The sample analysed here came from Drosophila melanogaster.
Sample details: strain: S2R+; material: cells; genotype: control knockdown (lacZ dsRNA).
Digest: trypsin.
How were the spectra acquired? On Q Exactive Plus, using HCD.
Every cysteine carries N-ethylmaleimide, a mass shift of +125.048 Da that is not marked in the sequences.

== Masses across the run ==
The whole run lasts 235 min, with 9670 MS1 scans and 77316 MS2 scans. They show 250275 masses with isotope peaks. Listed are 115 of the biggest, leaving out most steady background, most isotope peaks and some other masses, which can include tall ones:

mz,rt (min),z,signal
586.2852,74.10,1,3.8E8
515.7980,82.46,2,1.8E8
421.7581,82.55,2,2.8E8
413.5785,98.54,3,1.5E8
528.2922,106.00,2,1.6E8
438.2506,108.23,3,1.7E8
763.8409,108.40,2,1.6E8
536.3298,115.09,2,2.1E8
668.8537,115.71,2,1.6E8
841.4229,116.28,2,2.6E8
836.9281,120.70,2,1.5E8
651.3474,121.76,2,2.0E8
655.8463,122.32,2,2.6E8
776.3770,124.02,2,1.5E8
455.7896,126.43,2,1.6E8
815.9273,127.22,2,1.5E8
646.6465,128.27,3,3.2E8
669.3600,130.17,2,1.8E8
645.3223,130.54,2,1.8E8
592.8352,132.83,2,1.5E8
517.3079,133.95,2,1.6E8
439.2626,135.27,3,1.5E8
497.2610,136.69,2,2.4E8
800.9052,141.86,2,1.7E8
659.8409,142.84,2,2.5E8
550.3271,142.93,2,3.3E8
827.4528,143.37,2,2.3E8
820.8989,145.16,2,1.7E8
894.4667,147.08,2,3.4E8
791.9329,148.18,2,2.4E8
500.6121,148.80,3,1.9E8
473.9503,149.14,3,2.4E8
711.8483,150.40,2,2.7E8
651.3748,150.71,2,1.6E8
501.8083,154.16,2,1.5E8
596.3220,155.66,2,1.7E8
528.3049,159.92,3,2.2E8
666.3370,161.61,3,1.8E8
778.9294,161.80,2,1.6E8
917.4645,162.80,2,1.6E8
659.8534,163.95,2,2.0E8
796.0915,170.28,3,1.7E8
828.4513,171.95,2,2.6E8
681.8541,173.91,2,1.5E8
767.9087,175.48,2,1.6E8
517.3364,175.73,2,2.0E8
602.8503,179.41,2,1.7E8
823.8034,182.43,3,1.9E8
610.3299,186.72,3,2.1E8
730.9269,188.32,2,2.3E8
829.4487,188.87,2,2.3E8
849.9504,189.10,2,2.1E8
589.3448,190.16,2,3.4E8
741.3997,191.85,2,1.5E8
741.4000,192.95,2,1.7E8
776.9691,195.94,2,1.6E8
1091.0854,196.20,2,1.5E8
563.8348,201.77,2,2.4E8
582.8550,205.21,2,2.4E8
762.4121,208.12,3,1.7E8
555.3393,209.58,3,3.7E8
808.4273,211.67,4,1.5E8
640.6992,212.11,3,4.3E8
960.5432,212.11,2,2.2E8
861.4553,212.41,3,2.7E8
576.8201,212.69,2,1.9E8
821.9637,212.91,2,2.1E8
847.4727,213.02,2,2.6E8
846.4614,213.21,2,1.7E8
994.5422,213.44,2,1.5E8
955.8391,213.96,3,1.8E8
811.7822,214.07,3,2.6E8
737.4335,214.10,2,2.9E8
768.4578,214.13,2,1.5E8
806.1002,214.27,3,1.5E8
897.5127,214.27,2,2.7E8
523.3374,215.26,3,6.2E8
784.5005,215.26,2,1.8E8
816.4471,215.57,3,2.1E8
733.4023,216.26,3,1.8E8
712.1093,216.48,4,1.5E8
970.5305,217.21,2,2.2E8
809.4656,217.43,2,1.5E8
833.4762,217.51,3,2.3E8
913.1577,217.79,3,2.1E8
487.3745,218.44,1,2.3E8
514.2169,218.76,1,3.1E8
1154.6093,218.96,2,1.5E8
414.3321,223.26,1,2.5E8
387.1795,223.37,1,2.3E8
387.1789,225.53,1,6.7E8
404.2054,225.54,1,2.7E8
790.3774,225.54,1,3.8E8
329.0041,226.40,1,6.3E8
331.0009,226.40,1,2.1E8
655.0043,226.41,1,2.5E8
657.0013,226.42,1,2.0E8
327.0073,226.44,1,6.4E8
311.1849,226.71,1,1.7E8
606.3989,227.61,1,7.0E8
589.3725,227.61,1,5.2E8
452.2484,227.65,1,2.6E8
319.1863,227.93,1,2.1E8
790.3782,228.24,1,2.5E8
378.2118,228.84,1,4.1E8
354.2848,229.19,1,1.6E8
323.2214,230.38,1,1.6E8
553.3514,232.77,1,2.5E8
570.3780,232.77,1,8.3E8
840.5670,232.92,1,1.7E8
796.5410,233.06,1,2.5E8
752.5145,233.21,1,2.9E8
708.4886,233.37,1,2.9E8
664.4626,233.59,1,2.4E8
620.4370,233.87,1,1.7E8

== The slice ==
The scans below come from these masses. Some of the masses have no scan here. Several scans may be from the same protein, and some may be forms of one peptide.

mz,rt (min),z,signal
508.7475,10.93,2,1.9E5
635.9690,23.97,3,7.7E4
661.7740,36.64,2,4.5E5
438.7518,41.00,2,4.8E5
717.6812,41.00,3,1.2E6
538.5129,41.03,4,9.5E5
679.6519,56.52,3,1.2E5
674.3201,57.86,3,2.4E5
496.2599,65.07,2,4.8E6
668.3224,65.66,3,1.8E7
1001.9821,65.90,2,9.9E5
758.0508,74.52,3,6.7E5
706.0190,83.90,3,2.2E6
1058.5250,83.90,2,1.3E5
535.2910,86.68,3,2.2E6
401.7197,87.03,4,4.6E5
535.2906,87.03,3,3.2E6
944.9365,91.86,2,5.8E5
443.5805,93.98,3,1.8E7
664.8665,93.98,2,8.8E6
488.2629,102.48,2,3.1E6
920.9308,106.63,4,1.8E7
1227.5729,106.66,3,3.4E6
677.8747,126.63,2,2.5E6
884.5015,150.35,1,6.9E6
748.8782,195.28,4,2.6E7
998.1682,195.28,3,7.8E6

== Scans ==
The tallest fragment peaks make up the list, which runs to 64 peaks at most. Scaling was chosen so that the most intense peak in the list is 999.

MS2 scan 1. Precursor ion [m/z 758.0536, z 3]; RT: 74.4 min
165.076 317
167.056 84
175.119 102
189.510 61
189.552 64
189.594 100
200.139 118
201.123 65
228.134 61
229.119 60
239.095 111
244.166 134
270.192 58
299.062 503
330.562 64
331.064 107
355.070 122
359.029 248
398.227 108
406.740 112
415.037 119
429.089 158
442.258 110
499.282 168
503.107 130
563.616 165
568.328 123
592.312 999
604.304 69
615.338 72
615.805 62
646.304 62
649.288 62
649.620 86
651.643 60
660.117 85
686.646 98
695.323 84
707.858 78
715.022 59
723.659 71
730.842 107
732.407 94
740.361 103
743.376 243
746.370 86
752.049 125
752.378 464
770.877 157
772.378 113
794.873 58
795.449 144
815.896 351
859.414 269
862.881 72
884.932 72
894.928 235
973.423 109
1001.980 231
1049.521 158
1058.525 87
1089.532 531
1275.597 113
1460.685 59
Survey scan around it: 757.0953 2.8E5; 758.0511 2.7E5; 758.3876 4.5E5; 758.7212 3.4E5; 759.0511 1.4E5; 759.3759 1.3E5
Fragment assignments: y(1) +R (175.12); y(7)++ (406.74); y(8)++ +A (442.26); y(9)++ +N (499.28); y(11)++ +GE (592.31); y(16)++ (770.88); y(18)++ +VE (884.93); y(20)++ +AY (1001.98); b(2) +LR (270.19); b(6) (732.41); b(11) (1089.53); b(13) +GE (1275.60); b(14)++ +N (695.32); b(15) +A (1460.69); b(15)++ (730.84); b(21)++ (1049.52); y(7)-NH3 (795.45); y(7)-NH3++ (398.23); prec-H2O+++ (752.05); prec-NH3+++ (752.38); int(VT) (201.12); int(VE) (229.12)
Peptide: LRAYVEGGAGDGENAPVTPSRR - 90%
Protein: Uncharacterized protein, isoform C (Dmel\CG30122, E1JGL8)

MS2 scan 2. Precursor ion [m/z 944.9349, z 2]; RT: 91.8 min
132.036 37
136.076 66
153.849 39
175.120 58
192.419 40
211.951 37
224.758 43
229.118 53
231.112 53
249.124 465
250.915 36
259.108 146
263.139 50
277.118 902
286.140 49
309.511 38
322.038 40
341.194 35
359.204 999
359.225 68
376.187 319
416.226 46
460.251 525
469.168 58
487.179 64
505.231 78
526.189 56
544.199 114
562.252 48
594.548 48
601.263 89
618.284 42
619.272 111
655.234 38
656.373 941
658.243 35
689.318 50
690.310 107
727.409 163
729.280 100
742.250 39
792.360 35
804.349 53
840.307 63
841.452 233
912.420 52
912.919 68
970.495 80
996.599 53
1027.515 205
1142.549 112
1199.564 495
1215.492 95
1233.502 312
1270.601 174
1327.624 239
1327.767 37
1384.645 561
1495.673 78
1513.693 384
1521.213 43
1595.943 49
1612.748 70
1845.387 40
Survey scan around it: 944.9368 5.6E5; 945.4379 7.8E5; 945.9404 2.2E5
Fragment assignments: y(1) +R (175.12); y(3) +PS (359.20); y(4) +T (460.25); y(6) +PV (656.37); y(7) +A (727.41); y(8) +N (841.45); y(9) +E (970.50); y(10) +G (1027.52); y(11) +D (1142.55); y(12) +G (1199.56); y(13) +A (1270.60); y(14) +G (1327.62); y(15) +G (1384.65); y(16) +E (1513.69); y(17) +V (1612.75); b(2) +[Acetyl]-AY (277.12); b(3) +V (376.19); b(4) +E (505.23); b(5) +G (562.25); b(6) +G (619.27); b(7) +A (690.31); b(13) (1233.50); y(3)-H2O (341.19); y(16)-H2O (1495.67); b(2)-H2O (259.11); b(6)-H2O (601.26); b(13)-H2O (1215.49); a(2) (249.12); int(VE) (229.12); int(YV) (263.14); int(VEG) (286.14); imm. Y (136.08)
Peptide: [Acetyl]-AYVEGGAGDGENAPVTPSR - 85% / anything else - 15%
Protein: Uncharacterized protein, isoform C (Dmel\CG30122, E1JGL8)

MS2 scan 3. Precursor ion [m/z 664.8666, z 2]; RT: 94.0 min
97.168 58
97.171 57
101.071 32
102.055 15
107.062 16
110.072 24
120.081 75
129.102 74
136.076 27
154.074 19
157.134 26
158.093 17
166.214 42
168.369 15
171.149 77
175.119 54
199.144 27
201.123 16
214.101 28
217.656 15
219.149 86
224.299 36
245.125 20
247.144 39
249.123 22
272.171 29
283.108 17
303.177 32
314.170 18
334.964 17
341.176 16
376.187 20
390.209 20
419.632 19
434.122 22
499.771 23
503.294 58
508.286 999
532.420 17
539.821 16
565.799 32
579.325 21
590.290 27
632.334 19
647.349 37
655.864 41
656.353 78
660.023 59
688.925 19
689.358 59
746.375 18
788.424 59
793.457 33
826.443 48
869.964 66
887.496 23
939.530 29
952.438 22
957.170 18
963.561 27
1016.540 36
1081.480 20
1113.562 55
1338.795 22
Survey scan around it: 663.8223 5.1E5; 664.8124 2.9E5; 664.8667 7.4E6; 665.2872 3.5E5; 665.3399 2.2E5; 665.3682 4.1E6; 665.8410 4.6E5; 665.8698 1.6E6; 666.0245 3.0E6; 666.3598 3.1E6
Fragment assignments: y(1) +R (175.12); y(3) +QS (390.21); y(4) +L (503.29); y(5) +E (632.33); y(6) +N (746.38); y(8)++ +LR (508.29); y(9)++ +D (565.80); b(2) +VV (199.14); b(3) +D (314.17); b(7) (826.44); b(8) +L (939.53); y(1)-NH3 (158.09); y(2)-NH3 (245.13); y(8)-NH3++ (499.77); y(9)-NH3 (1113.56); a(2) (171.15); prec-H2O++ (655.86); prec-NH3++ (656.35); imm. Q (101.07); imm. E (102.06)
Peptide: VVDLRNELQSR - 99%
Protein: Uncharacterized protein, isoform C (Dmel\CG30122, E1JGL8)
Apparently also in the isolation window: ALQEVVVTADQR (2+, m/z 664.86): y(2) (303.18); y(5) (590.29); y(6) (689.36); y(7) (788.42); y(8) (887.50); y(9) (1016.54)

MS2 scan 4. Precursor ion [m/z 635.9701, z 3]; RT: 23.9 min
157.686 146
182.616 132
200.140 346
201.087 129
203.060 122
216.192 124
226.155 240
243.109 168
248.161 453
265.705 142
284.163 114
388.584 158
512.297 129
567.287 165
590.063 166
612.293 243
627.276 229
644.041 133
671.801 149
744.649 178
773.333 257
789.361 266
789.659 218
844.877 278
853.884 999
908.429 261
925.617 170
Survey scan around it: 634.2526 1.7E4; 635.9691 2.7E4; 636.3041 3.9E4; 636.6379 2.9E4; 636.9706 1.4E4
Fragment assignments: y(2) +TK (248.16); y(8) (908.43); y(10)++ +PK (567.29); y(14)++ (789.36); y(15)++ +E (853.88); y(16)+++ +K (612.29); b(2) +AK (200.14); b(7) (773.33); y(15)-H2O++ (844.88); int(EA) (201.09); int(PK) (226.16)
Peptide: AKEDEAEPKTETEAETK - 90%
Protein: a variant or close relative of Uncharacterized protein, isoform C (Dmel\CG30122, E1JGL8)

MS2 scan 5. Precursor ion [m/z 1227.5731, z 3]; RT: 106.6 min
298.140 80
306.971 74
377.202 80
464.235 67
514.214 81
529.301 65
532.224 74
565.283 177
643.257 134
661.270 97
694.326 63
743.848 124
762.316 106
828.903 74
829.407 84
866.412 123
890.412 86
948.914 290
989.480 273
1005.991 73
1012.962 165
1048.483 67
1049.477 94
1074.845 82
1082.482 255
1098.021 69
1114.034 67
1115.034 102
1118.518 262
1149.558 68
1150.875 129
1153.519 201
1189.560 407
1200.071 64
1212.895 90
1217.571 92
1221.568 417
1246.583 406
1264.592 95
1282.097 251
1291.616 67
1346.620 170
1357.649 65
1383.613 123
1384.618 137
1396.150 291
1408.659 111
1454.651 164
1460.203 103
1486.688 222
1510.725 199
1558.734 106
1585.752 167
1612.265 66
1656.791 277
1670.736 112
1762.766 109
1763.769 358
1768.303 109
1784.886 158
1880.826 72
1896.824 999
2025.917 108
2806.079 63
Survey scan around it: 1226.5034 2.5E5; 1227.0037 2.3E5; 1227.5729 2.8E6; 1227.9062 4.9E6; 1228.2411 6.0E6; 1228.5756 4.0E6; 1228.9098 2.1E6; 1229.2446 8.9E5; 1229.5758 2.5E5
Fragment assignments: y(3) +TEK (377.20); y(4) +S (464.24); y(5) +T (565.28); y(6) +E (694.33); y(8) +TA (866.41); y(10) +SE (1082.48); y(11) +A (1153.52); y(13) +TE (1383.61); y(14) +A (1454.65); y(16) +SE (1670.74); y(18) +PE (1896.82); y(18)++ (948.91); y(19)++ +K (1012.96); y(20)++ +A (1048.48); y(21)++ +V (1098.02); y(24)++ +PAE (1246.58); y(25)++ +A (1282.10); y(26)++ +E (1346.62); y(27)++ +V (1396.15); y(28)++ +K (1460.20); y(29)++ +T (1510.73); y(33)+++ (1150.88); b(5) (532.22); b(6) +E (661.27); b(7) +T (762.32); b(8) +K (890.41); b(9) +V (989.48); b(10) +E (1118.52); b(11) +A (1189.56); b(13) +PA (1357.65); b(14) +E (1486.69); b(14)++ (743.85); b(15) +V (1585.75); b(16) +A (1656.79); b(16)++ (828.90); b(17) +K (1784.89); b(19)++ +PE (1005.99); b(21)++ +SE (1114.03); b(22)++ +A (1149.56); b(23)++ +T (1200.07); b(24)++ +E (1264.59); b(30)++ (1558.73); b(5)-H2O (514.21); b(6)-H2O (643.26); b(25)-NH3++ (1291.62); prec-H2O+++ (1221.57); int(EAP) (298.14); b(16)++ isotope (829.41); y(13) isotope (1384.62)
Peptide: TETEAETKVEAPAEVAKPESEATEASETAETSTEK - 99%
Protein: a variant or close relative of Uncharacterized protein, isoform C (Dmel\CG30122, E1JGL8)

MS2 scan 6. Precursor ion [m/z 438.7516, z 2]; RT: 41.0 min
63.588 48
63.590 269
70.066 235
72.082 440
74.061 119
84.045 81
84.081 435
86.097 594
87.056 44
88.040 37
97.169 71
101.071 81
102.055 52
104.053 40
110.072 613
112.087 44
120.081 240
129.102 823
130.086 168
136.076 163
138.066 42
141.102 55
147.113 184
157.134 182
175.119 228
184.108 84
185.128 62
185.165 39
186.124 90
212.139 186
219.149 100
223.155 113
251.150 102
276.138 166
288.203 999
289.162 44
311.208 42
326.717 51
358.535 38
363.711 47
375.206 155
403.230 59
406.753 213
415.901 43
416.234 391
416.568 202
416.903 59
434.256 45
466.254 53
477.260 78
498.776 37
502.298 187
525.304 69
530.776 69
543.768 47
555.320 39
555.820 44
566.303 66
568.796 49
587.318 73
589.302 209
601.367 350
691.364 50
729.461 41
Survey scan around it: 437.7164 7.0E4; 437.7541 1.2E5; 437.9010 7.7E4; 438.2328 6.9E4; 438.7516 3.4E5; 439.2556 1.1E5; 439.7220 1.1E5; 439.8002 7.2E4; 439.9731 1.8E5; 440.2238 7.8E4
Fragment assignments: y(1) +R (175.12); y(2) +L (288.20); y(3) +D (403.23); y(4) +V (502.30); y(5) +V (601.37); y(6) +K (729.46); b(2) +M[Oxidation]K (276.14); b(3) +V (375.21); b(5) +VD (589.30); b(2)-CH4SO (212.14); b(3)-CH4SO (311.21); b(5)-CH4SO (525.30); prec-CH4SO++ (406.75); imm. V (72.08); imm. K-NH3 (84.08); imm. L/I (86.10); imm. D (88.04); imm. M (104.05); imm. R-NH3 (112.09)
Peptide: M[Oxidation]KVVDLR - 99%
Protein: Uncharacterized protein, isoform C (Dmel\CG30122, E1JGL8)

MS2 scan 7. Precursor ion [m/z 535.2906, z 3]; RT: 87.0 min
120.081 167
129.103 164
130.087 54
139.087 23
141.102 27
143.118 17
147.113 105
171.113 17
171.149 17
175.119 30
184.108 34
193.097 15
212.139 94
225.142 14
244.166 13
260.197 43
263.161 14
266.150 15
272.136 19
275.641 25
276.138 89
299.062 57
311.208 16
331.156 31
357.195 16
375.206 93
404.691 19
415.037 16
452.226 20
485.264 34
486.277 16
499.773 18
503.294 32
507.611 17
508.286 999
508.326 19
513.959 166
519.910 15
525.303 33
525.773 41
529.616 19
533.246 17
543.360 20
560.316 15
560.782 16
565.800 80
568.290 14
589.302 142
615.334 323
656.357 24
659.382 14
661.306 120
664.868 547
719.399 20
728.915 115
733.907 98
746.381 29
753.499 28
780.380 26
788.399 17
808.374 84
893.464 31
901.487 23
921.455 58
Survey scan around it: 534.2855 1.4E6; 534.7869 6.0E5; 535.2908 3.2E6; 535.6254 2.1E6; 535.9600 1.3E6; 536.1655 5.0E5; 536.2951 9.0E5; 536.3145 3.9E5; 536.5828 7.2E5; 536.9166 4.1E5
Against scan 6, the neutral mass is about 727.36 Da heavier. Shared peaks include that scan's b(2), b(3), b(5) and y(1).
Fragment assignments: y(1) +R (175.12); y(4) +LQS (503.29); y(6) +NE (746.38); y(8)++ +LR (508.29); y(9)++ +D (565.80); y(10)++ +V (615.33); y(11)++ +V (664.87); y(12)++ +K (728.92); y(12)+++ (486.28); b(2) +M[Oxidation]K (276.14); b(3) +V (375.21); b(5) +VD (589.30); y(8)-NH3++ (499.77); y(11)-NH3++ (656.36); b(2)-CH4SO (212.14); b(3)-CH4SO (311.21); b(3)-H2O (357.20); b(5)-CH4SO (525.30); prec-CH4SO+++ (513.96); prec-NH3+++ (529.62)
Peptide: M[Oxidation]KVVDLRNELQSR - 99%
Protein: Uncharacterized protein, isoform C (Dmel\CG30122, E1JGL8)

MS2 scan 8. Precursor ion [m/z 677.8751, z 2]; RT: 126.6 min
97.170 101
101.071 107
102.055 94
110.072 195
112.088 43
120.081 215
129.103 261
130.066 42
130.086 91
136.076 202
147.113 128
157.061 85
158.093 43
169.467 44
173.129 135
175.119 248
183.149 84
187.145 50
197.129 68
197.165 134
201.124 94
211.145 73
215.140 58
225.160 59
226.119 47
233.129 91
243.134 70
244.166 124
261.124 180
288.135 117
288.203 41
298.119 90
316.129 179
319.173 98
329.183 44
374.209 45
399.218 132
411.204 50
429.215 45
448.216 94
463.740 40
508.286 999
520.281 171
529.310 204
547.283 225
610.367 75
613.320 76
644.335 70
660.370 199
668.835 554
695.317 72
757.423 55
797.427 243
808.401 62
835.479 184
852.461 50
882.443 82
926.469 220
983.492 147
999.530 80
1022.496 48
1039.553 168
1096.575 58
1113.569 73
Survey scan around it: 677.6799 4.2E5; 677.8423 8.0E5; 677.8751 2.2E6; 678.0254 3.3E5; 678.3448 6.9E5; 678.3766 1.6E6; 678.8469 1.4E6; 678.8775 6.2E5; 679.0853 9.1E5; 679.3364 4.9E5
Fragment assignments: y(1) +R (175.12); y(8)++ (508.29); b(2) +[Delta:H(2)C(2)]-VV (225.16); b(7) (852.46); y(1)-NH3 (158.09); y(9)-NH3 (1113.57); a(2) (197.17); imm. Q (101.07); imm. E (102.06); imm. R-NH3 (112.09)
Peptide: [Delta:H(2)C(2)]-VVDLRNELQSR - 30% / anything else - 70%
Protein: Uncharacterized protein, isoform C (Dmel\CG30122, E1JGL8), if the peptide is right

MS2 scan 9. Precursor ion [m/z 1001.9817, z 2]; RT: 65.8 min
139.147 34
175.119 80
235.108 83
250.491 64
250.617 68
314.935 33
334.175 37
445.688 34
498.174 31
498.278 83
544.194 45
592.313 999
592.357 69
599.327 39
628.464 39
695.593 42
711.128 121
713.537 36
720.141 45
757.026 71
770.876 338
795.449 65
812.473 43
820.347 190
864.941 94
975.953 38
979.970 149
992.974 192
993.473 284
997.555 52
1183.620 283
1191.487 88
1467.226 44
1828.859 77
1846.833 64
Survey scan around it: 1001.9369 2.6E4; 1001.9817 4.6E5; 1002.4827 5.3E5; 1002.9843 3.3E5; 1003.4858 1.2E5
Against scan 1, the neutral mass is about 269.19 Da lighter. Shared peaks include scan 1's y(1), y(11)++ and y(16)++. Moved by the same mass: that scan's b(11) to 820.35 (b(9) here), b(15) to 1191.49 (b(13) here).
Fragment assignments: y(1) +R (175.12); y(7) (812.47); y(9) +NA (997.56); y(11) +GE (1183.62); y(11)++ (592.31); y(16)++ (770.88); b(2) +AY (235.11); b(3) +V (334.18); b(9) (820.35); b(13) (1191.49); b(19) (1828.86); y(4)-NH3 (498.28); y(5)-NH3 (599.33); y(7)-NH3 (795.45); prec-H2O++ (992.97); prec-NH3++ (993.47)
Peptide: AYVEGGAGDGENAPVTPSRR - 90%
Protein: Uncharacterized protein, isoform C (Dmel\CG30122, E1JGL8)

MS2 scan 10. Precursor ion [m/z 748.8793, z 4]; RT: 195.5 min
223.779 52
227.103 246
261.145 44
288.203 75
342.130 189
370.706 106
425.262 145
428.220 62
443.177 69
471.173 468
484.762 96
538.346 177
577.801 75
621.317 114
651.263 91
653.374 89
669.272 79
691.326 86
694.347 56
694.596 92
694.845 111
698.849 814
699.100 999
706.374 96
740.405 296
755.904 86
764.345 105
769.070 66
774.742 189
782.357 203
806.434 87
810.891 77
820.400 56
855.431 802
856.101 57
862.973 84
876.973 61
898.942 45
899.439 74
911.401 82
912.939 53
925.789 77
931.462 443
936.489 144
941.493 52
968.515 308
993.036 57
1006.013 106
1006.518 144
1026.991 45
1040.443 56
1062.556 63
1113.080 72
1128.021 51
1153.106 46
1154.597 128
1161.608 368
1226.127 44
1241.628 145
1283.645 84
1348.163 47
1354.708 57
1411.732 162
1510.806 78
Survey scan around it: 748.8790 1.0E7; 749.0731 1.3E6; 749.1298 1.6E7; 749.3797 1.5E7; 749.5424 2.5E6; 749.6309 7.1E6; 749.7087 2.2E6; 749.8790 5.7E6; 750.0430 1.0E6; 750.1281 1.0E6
Fragment assignments: y(2) +LR (288.20); y(3) +H (425.26); y(4) +L (538.35); y(5) +D (653.37); y(6) +S (740.41); y(6)++ (370.71); y(7) +D (855.43); y(7)++ (428.22); y(8) +L (968.52); y(8)++ (484.76); y(9) +W (1154.60); y(9)++ (577.80); y(10) +S (1241.63); y(10)++ (621.32); y(11) +L (1354.71); y(12) +G (1411.73); y(12)++ (706.37); y(13) +V (1510.81); y(13)++ (755.90); y(15)++ +NK (876.97); y(16)++ +E (941.49); y(17)++ +E (1006.01); y(18)++ +I (1062.56); y(19)++ +T (1113.08); y(20)++ +P (1161.61); y(20)+++ (774.74); y(21)++ +E (1226.13); y(22)++ +D (1283.65); y(22)+++ (856.10); y(23)++ +E (1348.16); y(24)+++ +P (931.46); y(24)++++ (698.85); b(15)-H2O++ (810.89); int(PE) (227.10); int(PED) (342.13); int(DEPT) (443.18); int(PEDE) (471.17); int(PEDEPT) (669.27); y(24)++++ isotope (699.10); y(17)++ isotope (1006.52)
Peptide: TVPEDEPTIEENKVGLSWLDSDLHLR - 99%
Protein: Uncharacterized protein, isoform C (Dmel\CG30122, E1JGL8)

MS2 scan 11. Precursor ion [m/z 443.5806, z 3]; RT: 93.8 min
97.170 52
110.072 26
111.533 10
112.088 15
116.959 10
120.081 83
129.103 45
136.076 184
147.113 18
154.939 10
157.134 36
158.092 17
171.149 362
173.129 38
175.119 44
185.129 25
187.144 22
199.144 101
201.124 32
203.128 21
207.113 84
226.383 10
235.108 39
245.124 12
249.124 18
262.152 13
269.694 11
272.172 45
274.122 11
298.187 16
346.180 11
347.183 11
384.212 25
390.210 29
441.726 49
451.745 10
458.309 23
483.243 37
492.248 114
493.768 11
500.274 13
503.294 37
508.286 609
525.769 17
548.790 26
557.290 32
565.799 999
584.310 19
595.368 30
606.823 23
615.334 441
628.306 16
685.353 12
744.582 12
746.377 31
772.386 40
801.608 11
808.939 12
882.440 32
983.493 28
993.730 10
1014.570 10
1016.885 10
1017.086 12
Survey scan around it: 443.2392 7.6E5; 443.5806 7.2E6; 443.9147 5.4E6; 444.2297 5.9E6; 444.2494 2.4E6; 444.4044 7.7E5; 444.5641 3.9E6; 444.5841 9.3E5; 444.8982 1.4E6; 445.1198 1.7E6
Same neutral mass as scan 3, at another charge and at about the same time. Recurring here: that scan's b(2), y(1), y(3), y(4), y(6), y(8)++ and y(9)++.
Fragment assignments: y(1) +R (175.12); y(2) +S (262.15); y(3) +Q (390.21); y(4) +L (503.29); y(6) +NE (746.38); y(7)++ +R (451.75); y(8)++ +L (508.29); y(9)++ +D (565.80); y(10)++ +V (615.33); b(2) +VV (199.14); y(1)-NH3 (158.09); y(2)-NH3 (245.12); y(9)-NH3++ (557.29); y(10)-NH3++ (606.82); a(2) (171.15); imm. R-NH3 (112.09)
Peptide: VVDLRNELQSR - 99%
Protein: Uncharacterized protein, isoform C (Dmel\CG30122, E1JGL8)

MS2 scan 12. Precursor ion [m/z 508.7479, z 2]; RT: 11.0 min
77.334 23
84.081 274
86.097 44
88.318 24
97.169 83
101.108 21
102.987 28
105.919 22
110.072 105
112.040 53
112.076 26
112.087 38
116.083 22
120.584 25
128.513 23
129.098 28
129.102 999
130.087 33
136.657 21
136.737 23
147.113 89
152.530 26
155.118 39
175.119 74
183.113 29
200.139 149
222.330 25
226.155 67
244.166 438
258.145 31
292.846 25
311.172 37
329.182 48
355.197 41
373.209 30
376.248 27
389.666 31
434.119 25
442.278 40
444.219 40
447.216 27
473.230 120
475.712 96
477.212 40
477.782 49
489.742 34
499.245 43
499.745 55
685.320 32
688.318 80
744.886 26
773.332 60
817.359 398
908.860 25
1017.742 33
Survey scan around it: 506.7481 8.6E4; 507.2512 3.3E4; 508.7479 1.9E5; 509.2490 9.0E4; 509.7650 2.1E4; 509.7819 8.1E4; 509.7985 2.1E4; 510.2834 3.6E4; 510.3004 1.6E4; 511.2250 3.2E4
Fragment assignments: y(1) +K (147.11); y(2) +P (244.17); y(3) +E (373.21); y(6) +DEA (688.32); y(7) +E (817.36); y(8)++ +K (473.23); b(2) +AK (200.14); b(3) +E (329.18); b(7) (773.33); y(1)-H2O (129.10); y(1)-NH3 (130.09); y(2)-H2O (226.16); y(3)-H2O (355.20); b(2)-NH3 (183.11); b(3)-H2O (311.17); prec-H2O++ (499.75); imm. K-NH3 (84.08); imm. K (101.11)
Peptide: AKEDEAEPK - 99%
Protein: a variant or close relative of Uncharacterized protein, isoform C (Dmel\CG30122, E1JGL8)

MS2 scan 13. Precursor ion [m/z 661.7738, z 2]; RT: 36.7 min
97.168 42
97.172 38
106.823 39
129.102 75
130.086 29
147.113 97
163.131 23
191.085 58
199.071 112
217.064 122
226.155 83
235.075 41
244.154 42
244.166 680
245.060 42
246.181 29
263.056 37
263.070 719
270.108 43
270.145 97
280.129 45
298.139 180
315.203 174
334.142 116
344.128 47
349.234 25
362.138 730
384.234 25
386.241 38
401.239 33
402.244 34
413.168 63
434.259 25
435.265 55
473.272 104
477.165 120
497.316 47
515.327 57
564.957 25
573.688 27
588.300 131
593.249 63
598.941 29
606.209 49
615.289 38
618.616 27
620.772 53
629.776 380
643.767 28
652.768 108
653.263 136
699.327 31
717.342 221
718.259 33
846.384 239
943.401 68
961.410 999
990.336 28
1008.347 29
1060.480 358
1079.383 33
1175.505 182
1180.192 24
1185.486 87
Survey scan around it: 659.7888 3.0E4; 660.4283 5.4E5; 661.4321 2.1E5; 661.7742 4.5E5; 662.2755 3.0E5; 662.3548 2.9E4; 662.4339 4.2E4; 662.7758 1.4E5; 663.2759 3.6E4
Fragment assignments: y(1) +K (147.11); y(2) +P (244.17); y(3) +A (315.20); y(4) +A (386.24); y(5) +S (473.27); y(6) +D (588.30); y(7) +E (717.34); y(8) +E (846.38); y(9) +D (961.41); y(10) +V (1060.48); y(11) +D (1175.51); b(2) +M[Oxidation]D (263.07); b(3) +V (362.14); b(4) +D (477.17); b(5) +E (606.21); b(9) (1008.35); b(10) +A (1079.38); y(1)-H2O (129.10); y(1)-NH3 (130.09); y(2)-H2O (226.16); y(7)-H2O (699.33); y(9)-H2O (943.40); b(2)-CH4SO (199.07); b(2)-H2O (245.06); b(3)-CH4SO (298.14); b(3)-H2O (344.13); b(4)-CH4SO (413.17); b(9)-H2O (990.34); a(2) (235.08); a(3) (334.14); prec-CH4SO++ (629.78); prec-H2O++ (652.77); prec-NH3++ (653.26)
Peptide: M[Oxidation]DVDEEDSAAPK - 99%
Protein: Uncharacterized protein, isoform C (Dmel\CG30122, E1JGL8)

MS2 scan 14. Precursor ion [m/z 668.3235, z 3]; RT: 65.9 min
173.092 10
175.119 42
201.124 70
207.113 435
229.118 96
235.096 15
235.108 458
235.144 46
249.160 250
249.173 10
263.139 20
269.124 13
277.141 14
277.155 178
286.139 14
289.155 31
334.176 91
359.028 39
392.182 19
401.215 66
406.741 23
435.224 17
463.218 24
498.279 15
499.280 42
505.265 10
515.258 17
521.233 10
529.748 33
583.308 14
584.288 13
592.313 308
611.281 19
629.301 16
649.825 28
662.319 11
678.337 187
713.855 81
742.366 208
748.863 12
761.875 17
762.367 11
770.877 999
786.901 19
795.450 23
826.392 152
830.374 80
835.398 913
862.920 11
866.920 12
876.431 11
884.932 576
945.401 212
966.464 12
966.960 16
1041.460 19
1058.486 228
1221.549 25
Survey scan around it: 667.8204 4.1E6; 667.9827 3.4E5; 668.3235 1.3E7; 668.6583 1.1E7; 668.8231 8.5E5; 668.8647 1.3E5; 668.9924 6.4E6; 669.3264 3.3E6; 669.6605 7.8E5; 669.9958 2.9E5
Same neutral mass as scan 9, at another charge and at about the same time. Shared peaks include scan 9's b(2), b(3), y(1), y(11)++ and y(16)++.
Fragment assignments: y(1) +R (175.12); y(7)++ (406.74); y(9)++ +NA (499.28); y(11)++ +GE (592.31); y(12)++ +D (649.83); y(13)++ +G (678.34); y(14)++ +A (713.86); y(15)++ +G (742.37); y(16)++ +G (770.88); y(17)++ +E (835.40); y(18)++ +V (884.93); y(19)++ +Y (966.46); b(2) +AY (235.11); b(3) +V (334.18); b(4) +E (463.22); y(4)-NH3 (498.28); y(7)-NH3 (795.45); y(11)-H2O++ (583.31); y(16)-H2O++ (761.88); y(16)-NH3++ (762.37); y(17)-H2O++ (826.39); a(2) (207.11); a(4) (435.22); prec-H2O+++ (662.32); int(VT) (201.12); int(VE) (229.12); int(YV-CO) (235.14); int(YV) (263.14); int(VEG) (286.14); int(YVE) (392.18); y(19)++ isotope (966.96)
Peptide: AYVEGGAGDGENAPVTPSRR - 99%
Protein: Uncharacterized protein, isoform C (Dmel\CG30122, E1JGL8)

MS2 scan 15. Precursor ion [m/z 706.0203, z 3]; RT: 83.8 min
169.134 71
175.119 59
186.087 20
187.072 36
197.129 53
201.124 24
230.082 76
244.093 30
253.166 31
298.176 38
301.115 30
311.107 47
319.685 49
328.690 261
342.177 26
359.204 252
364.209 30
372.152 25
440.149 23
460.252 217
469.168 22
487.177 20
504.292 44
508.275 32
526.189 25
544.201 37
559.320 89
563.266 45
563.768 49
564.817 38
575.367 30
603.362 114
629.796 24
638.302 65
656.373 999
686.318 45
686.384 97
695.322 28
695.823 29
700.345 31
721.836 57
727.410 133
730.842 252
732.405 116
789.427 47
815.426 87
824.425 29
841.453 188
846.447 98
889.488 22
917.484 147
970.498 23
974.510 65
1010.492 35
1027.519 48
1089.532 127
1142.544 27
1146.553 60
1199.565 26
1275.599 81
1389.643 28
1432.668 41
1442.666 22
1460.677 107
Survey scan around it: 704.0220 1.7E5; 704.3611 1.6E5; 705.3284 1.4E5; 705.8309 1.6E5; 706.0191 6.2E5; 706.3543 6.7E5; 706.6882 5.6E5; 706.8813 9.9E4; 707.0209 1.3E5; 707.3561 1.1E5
Relative to scan 1, this peptide measures about 156.10 Da lighter. Shared peaks include that scan's b(6), b(11), b(13), b(14)++, b(15), b(15)++ and y(1). Shifted by that mass, divided by the ion's charge: scan 1's y(7)++ to 328.69 (y(6)++ here), y(8)++ to 364.21 (y(7)++ here).
Fragment assignments: y(1) +R (175.12); y(3) +PS (359.20); y(4) +T (460.25); y(5) +V (559.32); y(6) +P (656.37); y(6)++ (328.69); y(7) +A (727.41); y(7)++ (364.21); y(8) +N (841.45); y(9) +E (970.50); y(10) +G (1027.52); y(11) +D (1142.54); y(12) +G (1199.57); b(4) (504.29); b(5) +V (603.36); b(6) +E (732.41); b(7) +G (789.43); b(8) +G (846.45); b(9) +A (917.48); b(10) +G (974.51); b(11) +D (1089.53); b(12) +G (1146.55); b(13) +E (1275.60); b(13)++ (638.30); b(14) +N (1389.64); b(14)++ (695.32); b(15) +A (1460.68); b(15)++ (730.84); y(3)-NH3 (342.18); y(6)-H2O++ (319.69); y(8)-NH3 (824.43); y(10)-NH3 (1010.49); y(11)-NH3++ (563.27); b(2)-NH3 (253.17); b(14)-H2O++ (686.32); b(15)-H2O (1442.67); b(15)-H2O++ (721.84); a(5) (575.37); a(9) (889.49); prec-NH3+++ (700.35); int(PV-CO) (169.13); int(NA) (186.09); int(EG) (187.07); int(PV) (197.13); int(VT) (201.12); int(EN) (244.09); int(PVT) (298.18); int(GEN) (301.12); int(GENA) (372.15); y(11)-NH3++ isotope (563.77); b(14)++ isotope (695.82)
Peptide: LRAYVEGGAGDGENAPVTPSR - 99%
Protein: Uncharacterized protein, isoform C (Dmel\CG30122, E1JGL8)

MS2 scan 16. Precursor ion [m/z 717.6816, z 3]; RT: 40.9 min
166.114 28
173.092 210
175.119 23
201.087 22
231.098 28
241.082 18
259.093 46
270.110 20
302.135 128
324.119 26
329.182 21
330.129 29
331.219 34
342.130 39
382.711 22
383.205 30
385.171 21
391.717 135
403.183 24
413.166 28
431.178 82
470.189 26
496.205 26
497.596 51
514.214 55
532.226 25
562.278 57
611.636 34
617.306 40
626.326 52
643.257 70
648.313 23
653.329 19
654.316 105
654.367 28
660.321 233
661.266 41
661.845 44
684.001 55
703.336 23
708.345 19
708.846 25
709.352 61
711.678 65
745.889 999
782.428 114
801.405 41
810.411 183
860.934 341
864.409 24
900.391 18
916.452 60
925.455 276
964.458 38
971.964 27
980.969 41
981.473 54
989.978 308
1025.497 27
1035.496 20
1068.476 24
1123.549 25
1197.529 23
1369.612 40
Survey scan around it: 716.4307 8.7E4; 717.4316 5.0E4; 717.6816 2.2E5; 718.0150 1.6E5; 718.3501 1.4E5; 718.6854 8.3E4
Fragment assignments: y(1) +R (175.12); y(2) +R (331.22); y(2)++ (166.11); y(5) +PPE (654.37); y(6) +Q (782.43); y(6)++ (391.72); y(9) +PED (1123.55); y(9)++ (562.28); y(10)++ +K (626.33); y(11)++ +A (661.85); y(13)++ +PA (745.89); y(14)++ +E (810.41); y(15)++ +T (860.93); y(16)++ +E (925.46); y(16)+++ (617.31); y(17)++ +E (989.98); y(17)+++ (660.32); y(18)++ +A (1025.50); y(18)+++ (684.00); b(2) +TA (173.09); b(3) +E (302.14); b(4) +E (431.18); b(5) +T (532.23); b(6) +E (661.27); b(9) +PAA (900.39); b(13) (1369.61); y(6)-H2O++ (382.71); y(6)-NH3++ (383.21); y(11)-NH3++ (653.33); y(14)-H2O++ (801.41); y(16)-H2O++ (916.45); y(17)-H2O++ (980.97); y(17)-NH3++ (981.47); b(4)-H2O (413.17); b(5)-H2O (514.21); b(6)-H2O (643.26); a(4) (403.18); prec-H2O+++ (711.68); int(AE) (201.09); int(ET) (231.10); int(EE-H2O) (241.08); int(EE) (259.09); int(PED-H2O) (324.12); int(AEE) (330.13); int(PED) (342.13); int(PEDQ) (470.19)
Peptide: TAEETEPAAKPEDQPPERR - 99%
Protein: Uncharacterized protein, isoform C (Dmel\CG30122, E1JGL8)

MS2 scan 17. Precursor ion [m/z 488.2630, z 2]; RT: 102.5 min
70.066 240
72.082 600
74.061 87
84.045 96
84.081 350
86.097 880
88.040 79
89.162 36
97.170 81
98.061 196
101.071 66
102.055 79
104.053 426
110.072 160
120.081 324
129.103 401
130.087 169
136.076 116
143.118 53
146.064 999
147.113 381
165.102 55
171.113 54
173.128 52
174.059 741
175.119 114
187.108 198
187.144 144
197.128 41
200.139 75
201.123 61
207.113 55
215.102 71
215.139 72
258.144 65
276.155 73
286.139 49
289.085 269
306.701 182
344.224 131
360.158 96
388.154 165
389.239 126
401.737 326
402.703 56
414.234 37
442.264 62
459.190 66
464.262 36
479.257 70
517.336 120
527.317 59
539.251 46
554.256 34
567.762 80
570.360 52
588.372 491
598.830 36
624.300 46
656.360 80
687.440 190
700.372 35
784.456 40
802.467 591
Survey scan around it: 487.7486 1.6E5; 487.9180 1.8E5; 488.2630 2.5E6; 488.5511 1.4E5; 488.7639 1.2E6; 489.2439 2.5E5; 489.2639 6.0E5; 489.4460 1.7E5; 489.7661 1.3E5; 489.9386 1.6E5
Fragment assignments: y(1) +K (147.11); y(2) +E (276.16); y(3) +L (389.24); y(4) +K (517.34); y(5) +A (588.37); y(6) +V (687.44); y(6)++ (344.22); y(7) +D (802.47); y(7)++ (401.74); b(1) +[Acetyl]-M (174.06); b(2) +D (289.09); b(3) +V (388.15); b(4) +A (459.19); b(6) +KL (700.37); y(1)-H2O (129.10); y(1)-NH3 (130.09); y(2)-H2O (258.14); y(5)-H2O (570.36); y(7)-H2O (784.46); a(1) (146.06); a(3) (360.16); prec-H2O++ (479.26); int(VA-CO) (143.12); int(VA) (171.11); int(DV-CO) (187.11); int(AK) (200.14); int(DV) (215.10); int(DVA) (286.14); int(DVAK) (414.23); int(AKLE) (442.26); imm. V (72.08); imm. E-H2O (84.05); imm. K-NH3 (84.08); imm. L/I (86.10); imm. D (88.04); imm. E (102.06); imm. M (104.05)
Peptide: [Acetyl]-MDVAKLEK - 99%
Protein: Uncharacterized protein, isoform C (Dmel\CG30122, E1JGL8)

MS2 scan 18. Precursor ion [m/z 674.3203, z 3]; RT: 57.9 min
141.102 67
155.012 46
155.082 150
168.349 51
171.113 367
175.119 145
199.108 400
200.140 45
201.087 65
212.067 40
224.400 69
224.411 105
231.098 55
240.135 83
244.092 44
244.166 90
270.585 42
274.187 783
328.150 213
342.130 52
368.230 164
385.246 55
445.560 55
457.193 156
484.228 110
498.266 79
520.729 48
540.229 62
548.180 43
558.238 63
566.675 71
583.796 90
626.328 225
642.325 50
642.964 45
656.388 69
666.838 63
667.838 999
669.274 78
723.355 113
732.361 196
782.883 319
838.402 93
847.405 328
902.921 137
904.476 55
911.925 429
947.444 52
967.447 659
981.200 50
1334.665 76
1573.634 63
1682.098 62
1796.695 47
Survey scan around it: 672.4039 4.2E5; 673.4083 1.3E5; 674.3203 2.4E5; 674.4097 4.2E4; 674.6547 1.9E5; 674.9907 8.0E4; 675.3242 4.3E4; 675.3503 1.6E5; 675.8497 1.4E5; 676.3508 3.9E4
Fragment assignments: y(1) +R (175.12); y(4) +PPE (498.27); y(5) +Q (626.33); y(8) +PED (967.45); y(8)++ (484.23); y(10)++ +AK (583.80); y(12) +PA (1334.67); y(12)++ (667.84); y(13)++ +E (732.36); y(14)++ +T (782.88); y(15)++ +E (847.41); y(16)++ +E (911.93); y(17)++ +A (947.44); b(2) +[Delta:H(2)C(2)]-TA (199.11); b(3) +E (328.15); b(4) +E (457.19); b(5) +T (558.24); y(15)-H2O++ (838.40); y(16)-H2O++ (902.92); b(5)-H2O (540.23); b(6)-H2O (669.27); a(2) (171.11); int(AK) (200.14); int(AE) (201.09); int(ET) (231.10); int(PAA) (240.14); int(DQ) (244.09); int(PED) (342.13); int(PAAK) (368.23)
Peptide: [Delta:H(2)C(2)]-TAEETEPAAKPEDQPPER - 75% / anything else - 25%
Protein: Uncharacterized protein, isoform C (Dmel\CG30122, E1JGL8), if the peptide is right

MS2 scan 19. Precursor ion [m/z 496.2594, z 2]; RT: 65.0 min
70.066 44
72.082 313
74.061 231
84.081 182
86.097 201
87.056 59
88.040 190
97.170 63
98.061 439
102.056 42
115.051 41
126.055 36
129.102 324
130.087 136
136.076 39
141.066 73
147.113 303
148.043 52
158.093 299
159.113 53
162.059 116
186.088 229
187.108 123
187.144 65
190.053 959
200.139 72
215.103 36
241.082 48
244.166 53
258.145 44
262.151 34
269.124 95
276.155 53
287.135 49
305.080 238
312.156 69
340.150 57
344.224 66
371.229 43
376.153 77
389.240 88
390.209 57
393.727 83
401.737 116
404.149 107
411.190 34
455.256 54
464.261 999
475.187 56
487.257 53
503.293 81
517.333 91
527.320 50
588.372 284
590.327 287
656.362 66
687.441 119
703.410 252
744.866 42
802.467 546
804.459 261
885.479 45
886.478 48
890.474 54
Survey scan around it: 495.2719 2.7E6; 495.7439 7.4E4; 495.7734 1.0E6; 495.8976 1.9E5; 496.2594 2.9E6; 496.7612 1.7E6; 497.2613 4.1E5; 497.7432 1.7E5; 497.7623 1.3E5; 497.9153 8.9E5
Relative to scan 17, the neutral mass is about 15.99 Da heavier. The peaks in common include that scan's y(2), y(3), y(4), y(5), y(6), y(6)++, y(7) and y(7)++. Moved by the same mass: that scan's b(1) to 190.05, b(2) to 305.08, b(3) to 404.15, b(4) to 475.19.
Fragment assignments: y(1) +K (147.11); y(2) +E (276.16); y(3) +L (389.24); y(4) +K (517.33); y(5) +A (588.37); y(6) +V (687.44); y(6)++ (344.22); y(7) +D (802.47); y(7)++ (401.74); b(1) +[Acetyl]-M[Oxidation] (190.05); b(2) +D (305.08); b(3) +V (404.15); b(4) +A (475.19); y(1)-H2O (129.10); y(1)-NH3 (130.09); y(2)-H2O (258.15); y(3)-H2O (371.23); b(2)-CH4SO (241.08); b(3)-CH4SO (340.15); b(4)-CH4SO (411.19); a(1) (162.06); a(3) (376.15); prec-CH4SO++ (464.26); prec-H2O++ (487.26); int(DV-CO) (187.11); int(AK) (200.14); int(DV) (215.10); imm. V (72.08); imm. K-NH3 (84.08); imm. L/I (86.10); imm. D (88.04); imm. E (102.06)
Peptide: [Acetyl]-M[Oxidation]DVAKLEK - 99%
Protein: Uncharacterized protein, isoform C (Dmel\CG30122, E1JGL8)
Apparently also in the isolation window: NATLSLQSR (2+, m/z 495.27): b(2) (186.09); y(2) (262.15); b(3) (287.14); y(3) (390.21); y(4) (503.29); y(5) (590.33); y(6) (703.41); y(7) (804.46)

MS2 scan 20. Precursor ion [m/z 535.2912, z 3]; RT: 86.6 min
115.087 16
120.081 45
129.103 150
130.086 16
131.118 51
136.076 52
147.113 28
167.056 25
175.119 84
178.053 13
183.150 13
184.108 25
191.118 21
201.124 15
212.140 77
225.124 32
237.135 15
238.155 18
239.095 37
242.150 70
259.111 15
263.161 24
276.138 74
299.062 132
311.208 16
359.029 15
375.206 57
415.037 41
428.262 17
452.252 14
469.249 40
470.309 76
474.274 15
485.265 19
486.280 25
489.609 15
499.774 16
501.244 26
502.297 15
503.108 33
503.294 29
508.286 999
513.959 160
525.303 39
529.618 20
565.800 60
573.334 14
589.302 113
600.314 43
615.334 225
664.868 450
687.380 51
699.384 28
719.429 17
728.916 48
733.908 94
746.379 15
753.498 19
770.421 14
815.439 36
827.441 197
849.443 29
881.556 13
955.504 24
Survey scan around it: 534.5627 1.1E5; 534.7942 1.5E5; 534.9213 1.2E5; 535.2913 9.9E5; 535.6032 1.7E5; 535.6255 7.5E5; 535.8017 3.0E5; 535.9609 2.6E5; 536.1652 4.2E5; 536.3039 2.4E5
The same precursor as scan 7 and at about the same time. Shared peaks include that scan's y(4), y(6), y(8)++, y(9)++, y(10)++, y(11)++, y(12)++ and y(12)+++.
Fragment assignments: y(1) +R (175.12); y(4) +LQS (503.29); y(6) +NE (746.38); y(8)++ +LR (508.29); y(9)++ +D (565.80); y(10)++ +V (615.33); y(11)++ +V (664.87); y(12)++ +K (728.92); y(12)+++ (486.28); b(2) +M[Oxidation]K (276.14); b(3) +V (375.21); b(4) +V (474.27); b(5) +D (589.30); y(8)-NH3++ (499.77); b(2)-CH4SO (212.14); b(2)-NH3 (259.11); b(3)-CH4SO (311.21); b(5)-CH4SO (525.30); b(8)-NH3 (955.50); prec-CH4SO+++ (513.96); prec-NH3+++ (529.62); int(LQ) (242.15)
Peptide: M[Oxidation]KVVDLRNELQSR - 99%
Protein: Uncharacterized protein, isoform C (Dmel\CG30122, E1JGL8)

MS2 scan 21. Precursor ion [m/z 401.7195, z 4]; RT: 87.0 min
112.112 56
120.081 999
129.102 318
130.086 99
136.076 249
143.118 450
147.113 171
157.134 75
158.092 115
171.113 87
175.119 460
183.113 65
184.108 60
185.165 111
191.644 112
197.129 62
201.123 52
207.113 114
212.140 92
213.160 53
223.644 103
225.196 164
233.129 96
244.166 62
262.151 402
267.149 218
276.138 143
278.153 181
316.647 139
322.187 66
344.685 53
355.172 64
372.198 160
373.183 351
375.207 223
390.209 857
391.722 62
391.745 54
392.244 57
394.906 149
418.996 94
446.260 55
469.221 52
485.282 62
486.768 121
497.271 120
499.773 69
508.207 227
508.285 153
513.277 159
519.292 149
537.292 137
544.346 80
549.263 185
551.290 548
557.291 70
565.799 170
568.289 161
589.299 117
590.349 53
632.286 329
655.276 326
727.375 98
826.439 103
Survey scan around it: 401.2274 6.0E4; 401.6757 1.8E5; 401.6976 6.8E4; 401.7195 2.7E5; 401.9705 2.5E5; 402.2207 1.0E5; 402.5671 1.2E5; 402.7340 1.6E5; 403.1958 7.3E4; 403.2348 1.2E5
The same neutral mass as scan 7, at another charge and at about the same time. The peaks in common include scan 7's b(2), b(3), b(5), y(1), y(8)++ and y(9)++.
Fragment assignments: y(1) +R (175.12); y(2) +S (262.15); y(3) +Q (390.21); y(8)++ (508.29); y(9)++ +D (565.80); b(2) +M[Oxidation]K (276.14); b(3) +V (375.21); b(5) +VD (589.30); b(8)++ +LRN (486.77); b(9)++ +E (551.29); y(1)-NH3 (158.09); y(3)-H2O (372.20); y(3)-NH3 (373.18); y(4)-H2O (485.28); y(8)-NH3++ (499.77); y(9)-NH3++ (557.29); b(2)-CH4SO (212.14); int(LRNE) (513.28)
Peptide: M[Oxidation]KVVDLRNELQSR - 99%
Protein: Uncharacterized protein, isoform C (Dmel\CG30122, E1JGL8)

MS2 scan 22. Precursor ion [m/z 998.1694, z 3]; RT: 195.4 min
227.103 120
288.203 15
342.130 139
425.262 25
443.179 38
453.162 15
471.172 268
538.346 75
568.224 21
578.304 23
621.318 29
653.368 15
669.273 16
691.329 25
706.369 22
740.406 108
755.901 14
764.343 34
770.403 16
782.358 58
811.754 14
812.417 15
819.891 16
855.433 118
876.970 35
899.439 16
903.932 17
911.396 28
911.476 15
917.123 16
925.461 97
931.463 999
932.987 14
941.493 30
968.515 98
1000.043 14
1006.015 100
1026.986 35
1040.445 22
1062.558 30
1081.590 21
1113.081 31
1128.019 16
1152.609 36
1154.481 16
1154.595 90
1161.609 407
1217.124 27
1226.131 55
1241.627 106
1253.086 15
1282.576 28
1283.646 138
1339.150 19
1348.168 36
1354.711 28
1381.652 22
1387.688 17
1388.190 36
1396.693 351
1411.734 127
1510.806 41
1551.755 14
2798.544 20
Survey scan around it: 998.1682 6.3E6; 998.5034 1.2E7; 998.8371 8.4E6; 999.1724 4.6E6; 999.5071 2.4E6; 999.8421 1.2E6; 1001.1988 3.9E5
The same neutral mass as scan 10, in a different charge state and at about the same time. The peaks in common include that scan's y(17)++, y(18)++, y(19)++, y(20)++, y(21)++, y(22)++, y(23)++ and y(24)+++.
Fragment assignments: y(2) +LR (288.20); y(3) +H (425.26); y(4) +L (538.35); y(5) +D (653.37); y(6) +S (740.41); y(7) +D (855.43); y(8) +L (968.52); y(9) +W (1154.60); y(10) +S (1241.63); y(10)++ (621.32); y(11) +L (1354.71); y(12) +G (1411.73); y(12)++ (706.37); y(13) +V (1510.81); y(13)++ (755.90); y(15)++ +NK (876.97); y(16)++ +E (941.49); y(17)++ +E (1006.02); y(18)++ +I (1062.56); y(19)++ +T (1113.08); y(20)++ +P (1161.61); y(21)++ +E (1226.13); y(22)++ +D (1283.65); y(23)++ +E (1348.17); y(24)++ +P (1396.69); y(24)+++ (931.46); b(15)++ (819.89); y(16)-NH3++ (932.99); y(20)-H2O++ (1152.61); y(21)-H2O++ (1217.12); y(23)-H2O++ (1339.15); y(24)-H2O++ (1387.69); int(PE) (227.10); int(PED) (342.13); int(DEPT) (443.18); int(PEDE) (471.17); int(PEDEP) (568.22); int(PEDEPT) (669.27); y(24)-H2O++ isotope (1388.19)
Peptide: TVPEDEPTIEENKVGLSWLDSDLHLR - 99%
Protein: Uncharacterized protein, isoform C (Dmel\CG30122, E1JGL8)

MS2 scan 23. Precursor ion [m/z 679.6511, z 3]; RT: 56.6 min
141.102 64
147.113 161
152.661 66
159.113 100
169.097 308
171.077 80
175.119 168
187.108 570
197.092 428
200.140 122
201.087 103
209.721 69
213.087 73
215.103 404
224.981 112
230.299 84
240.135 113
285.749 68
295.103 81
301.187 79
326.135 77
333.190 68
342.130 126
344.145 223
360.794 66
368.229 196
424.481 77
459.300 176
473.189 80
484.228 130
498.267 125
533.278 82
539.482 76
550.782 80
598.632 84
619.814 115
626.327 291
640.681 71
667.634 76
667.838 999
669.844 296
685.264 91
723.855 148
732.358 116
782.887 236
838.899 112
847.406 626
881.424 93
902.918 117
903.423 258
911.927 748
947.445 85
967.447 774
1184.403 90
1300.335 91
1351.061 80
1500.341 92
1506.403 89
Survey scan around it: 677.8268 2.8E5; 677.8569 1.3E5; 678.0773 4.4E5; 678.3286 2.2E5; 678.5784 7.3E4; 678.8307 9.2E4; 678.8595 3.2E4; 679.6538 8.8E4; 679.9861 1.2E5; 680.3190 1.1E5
Fragment assignments: y(1) +R (175.12); y(4) +PPE (498.27); y(5) +Q (626.33); y(8) +PED (967.45); y(8)++ (484.23); y(12)++ (667.84); y(13)++ +E (732.36); y(14)++ +T (782.89); y(15)++ +E (847.41); y(16)++ +E (911.93); y(17)++ +A (947.45); b(2) +[Acetyl]-TA (215.10); b(3) +E (344.15); b(4) +E (473.19); y(15)-NH3++ (838.90); y(16)-H2O++ (902.92); b(2)-H2O (197.09); b(3)-H2O (326.14); b(6)-H2O (685.26); a(2) (187.11); int(PA-CO) (141.10); int(PA) (169.10); int(AK) (200.14); int(AE) (201.09); int(PAA) (240.14); int(PED) (342.13); int(PAAK) (368.23)
Peptide: [Acetyl]-TAEETEPAAKPEDQPPER - 85% / anything else - 15%
Protein: Uncharacterized protein, isoform C (Dmel\CG30122, E1JGL8)

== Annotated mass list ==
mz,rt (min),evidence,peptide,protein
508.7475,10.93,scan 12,AKEDEAEPK,"a variant or close relative of Uncharacterized protein, isoform C (E1JGL8)"
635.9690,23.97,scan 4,AKEDEAEPKTETEAETK,"a variant or close relative of Uncharacterized protein, isoform C (E1JGL8)"
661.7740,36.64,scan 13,M[Oxidation]DVDEEDSAAPK,"Uncharacterized protein, isoform C (E1JGL8)"
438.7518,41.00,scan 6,M[Oxidation]KVVDLR,"Uncharacterized protein, isoform C (E1JGL8)"
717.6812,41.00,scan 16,TAEETEPAAKPEDQPPERR,"Uncharacterized protein, isoform C (E1JGL8)"
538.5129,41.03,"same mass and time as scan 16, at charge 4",TAEETEPAAKPEDQPPERR,"Uncharacterized protein, isoform C (E1JGL8)"
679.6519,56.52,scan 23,[Acetyl]-TAEETEPAAKPEDQPPER,"Uncharacterized protein, isoform C (E1JGL8)"
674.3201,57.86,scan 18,[Delta:H(2)C(2)]-TAEETEPAAKPEDQPPER (uncertain),"Uncharacterized protein, isoform C (E1JGL8), if the peptide is right"
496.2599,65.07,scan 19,[Acetyl]-M[Oxidation]DVAKLEK,"Uncharacterized protein, isoform C (E1JGL8)"
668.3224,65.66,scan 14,AYVEGGAGDGENAPVTPSRR,"Uncharacterized protein, isoform C (E1JGL8)"
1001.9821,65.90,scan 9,AYVEGGAGDGENAPVTPSRR,"Uncharacterized protein, isoform C (E1JGL8)"
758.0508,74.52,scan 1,LRAYVEGGAGDGENAPVTPSRR,"Uncharacterized protein, isoform C (E1JGL8)"
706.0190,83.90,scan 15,LRAYVEGGAGDGENAPVTPSR,"Uncharacterized protein, isoform C (E1JGL8)"
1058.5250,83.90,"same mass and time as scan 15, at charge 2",LRAYVEGGAGDGENAPVTPSR,"Uncharacterized protein, isoform C (E1JGL8)"
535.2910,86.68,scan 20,M[Oxidation]KVVDLRNELQSR,"Uncharacterized protein, isoform C (E1JGL8)"
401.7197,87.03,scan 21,M[Oxidation]KVVDLRNELQSR,"Uncharacterized protein, isoform C (E1JGL8)"
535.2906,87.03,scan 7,M[Oxidation]KVVDLRNELQSR,"Uncharacterized protein, isoform C (E1JGL8)"
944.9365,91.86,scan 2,[Acetyl]-AYVEGGAGDGENAPVTPSR,"Uncharacterized protein, isoform C (E1JGL8)"
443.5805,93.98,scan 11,VVDLRNELQSR,"Uncharacterized protein, isoform C (E1JGL8)"
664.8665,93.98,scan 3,VVDLRNELQSR,"Uncharacterized protein, isoform C (E1JGL8)"
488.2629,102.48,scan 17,[Acetyl]-MDVAKLEK,"Uncharacterized protein, isoform C (E1JGL8)"
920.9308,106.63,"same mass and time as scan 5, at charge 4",TETEAETKVEAPAEVAKPESEATEASETAETSTEK,"a variant or close relative of Uncharacterized protein, isoform C (E1JGL8)"
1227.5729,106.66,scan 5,TETEAETKVEAPAEVAKPESEATEASETAETSTEK,"a variant or close relative of Uncharacterized protein, isoform C (E1JGL8)"
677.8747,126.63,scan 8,[Delta:H(2)C(2)]-VVDLRNELQSR (only a guess),"Uncharacterized protein, isoform C (E1JGL8), if the peptide is right"
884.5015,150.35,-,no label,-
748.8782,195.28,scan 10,TVPEDEPTIEENKVGLSWLDSDLHLR,"Uncharacterized protein, isoform C (E1JGL8)"
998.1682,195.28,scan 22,TVPEDEPTIEENKVGLSWLDSDLHLR,"Uncharacterized protein, isoform C (E1JGL8)"

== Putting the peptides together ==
- Scans 1, 2, 3, 4, 5, 6, 7, 9, 10, 11, 12, 13, 14, 15, 16, 17, 19, 20, 21, 22 and 23: 15 peptides of Uncharacterized protein, isoform C (Dmel\CG30122, E1JGL8) or of its close relatives. Scans 8 and 18 may belong here too.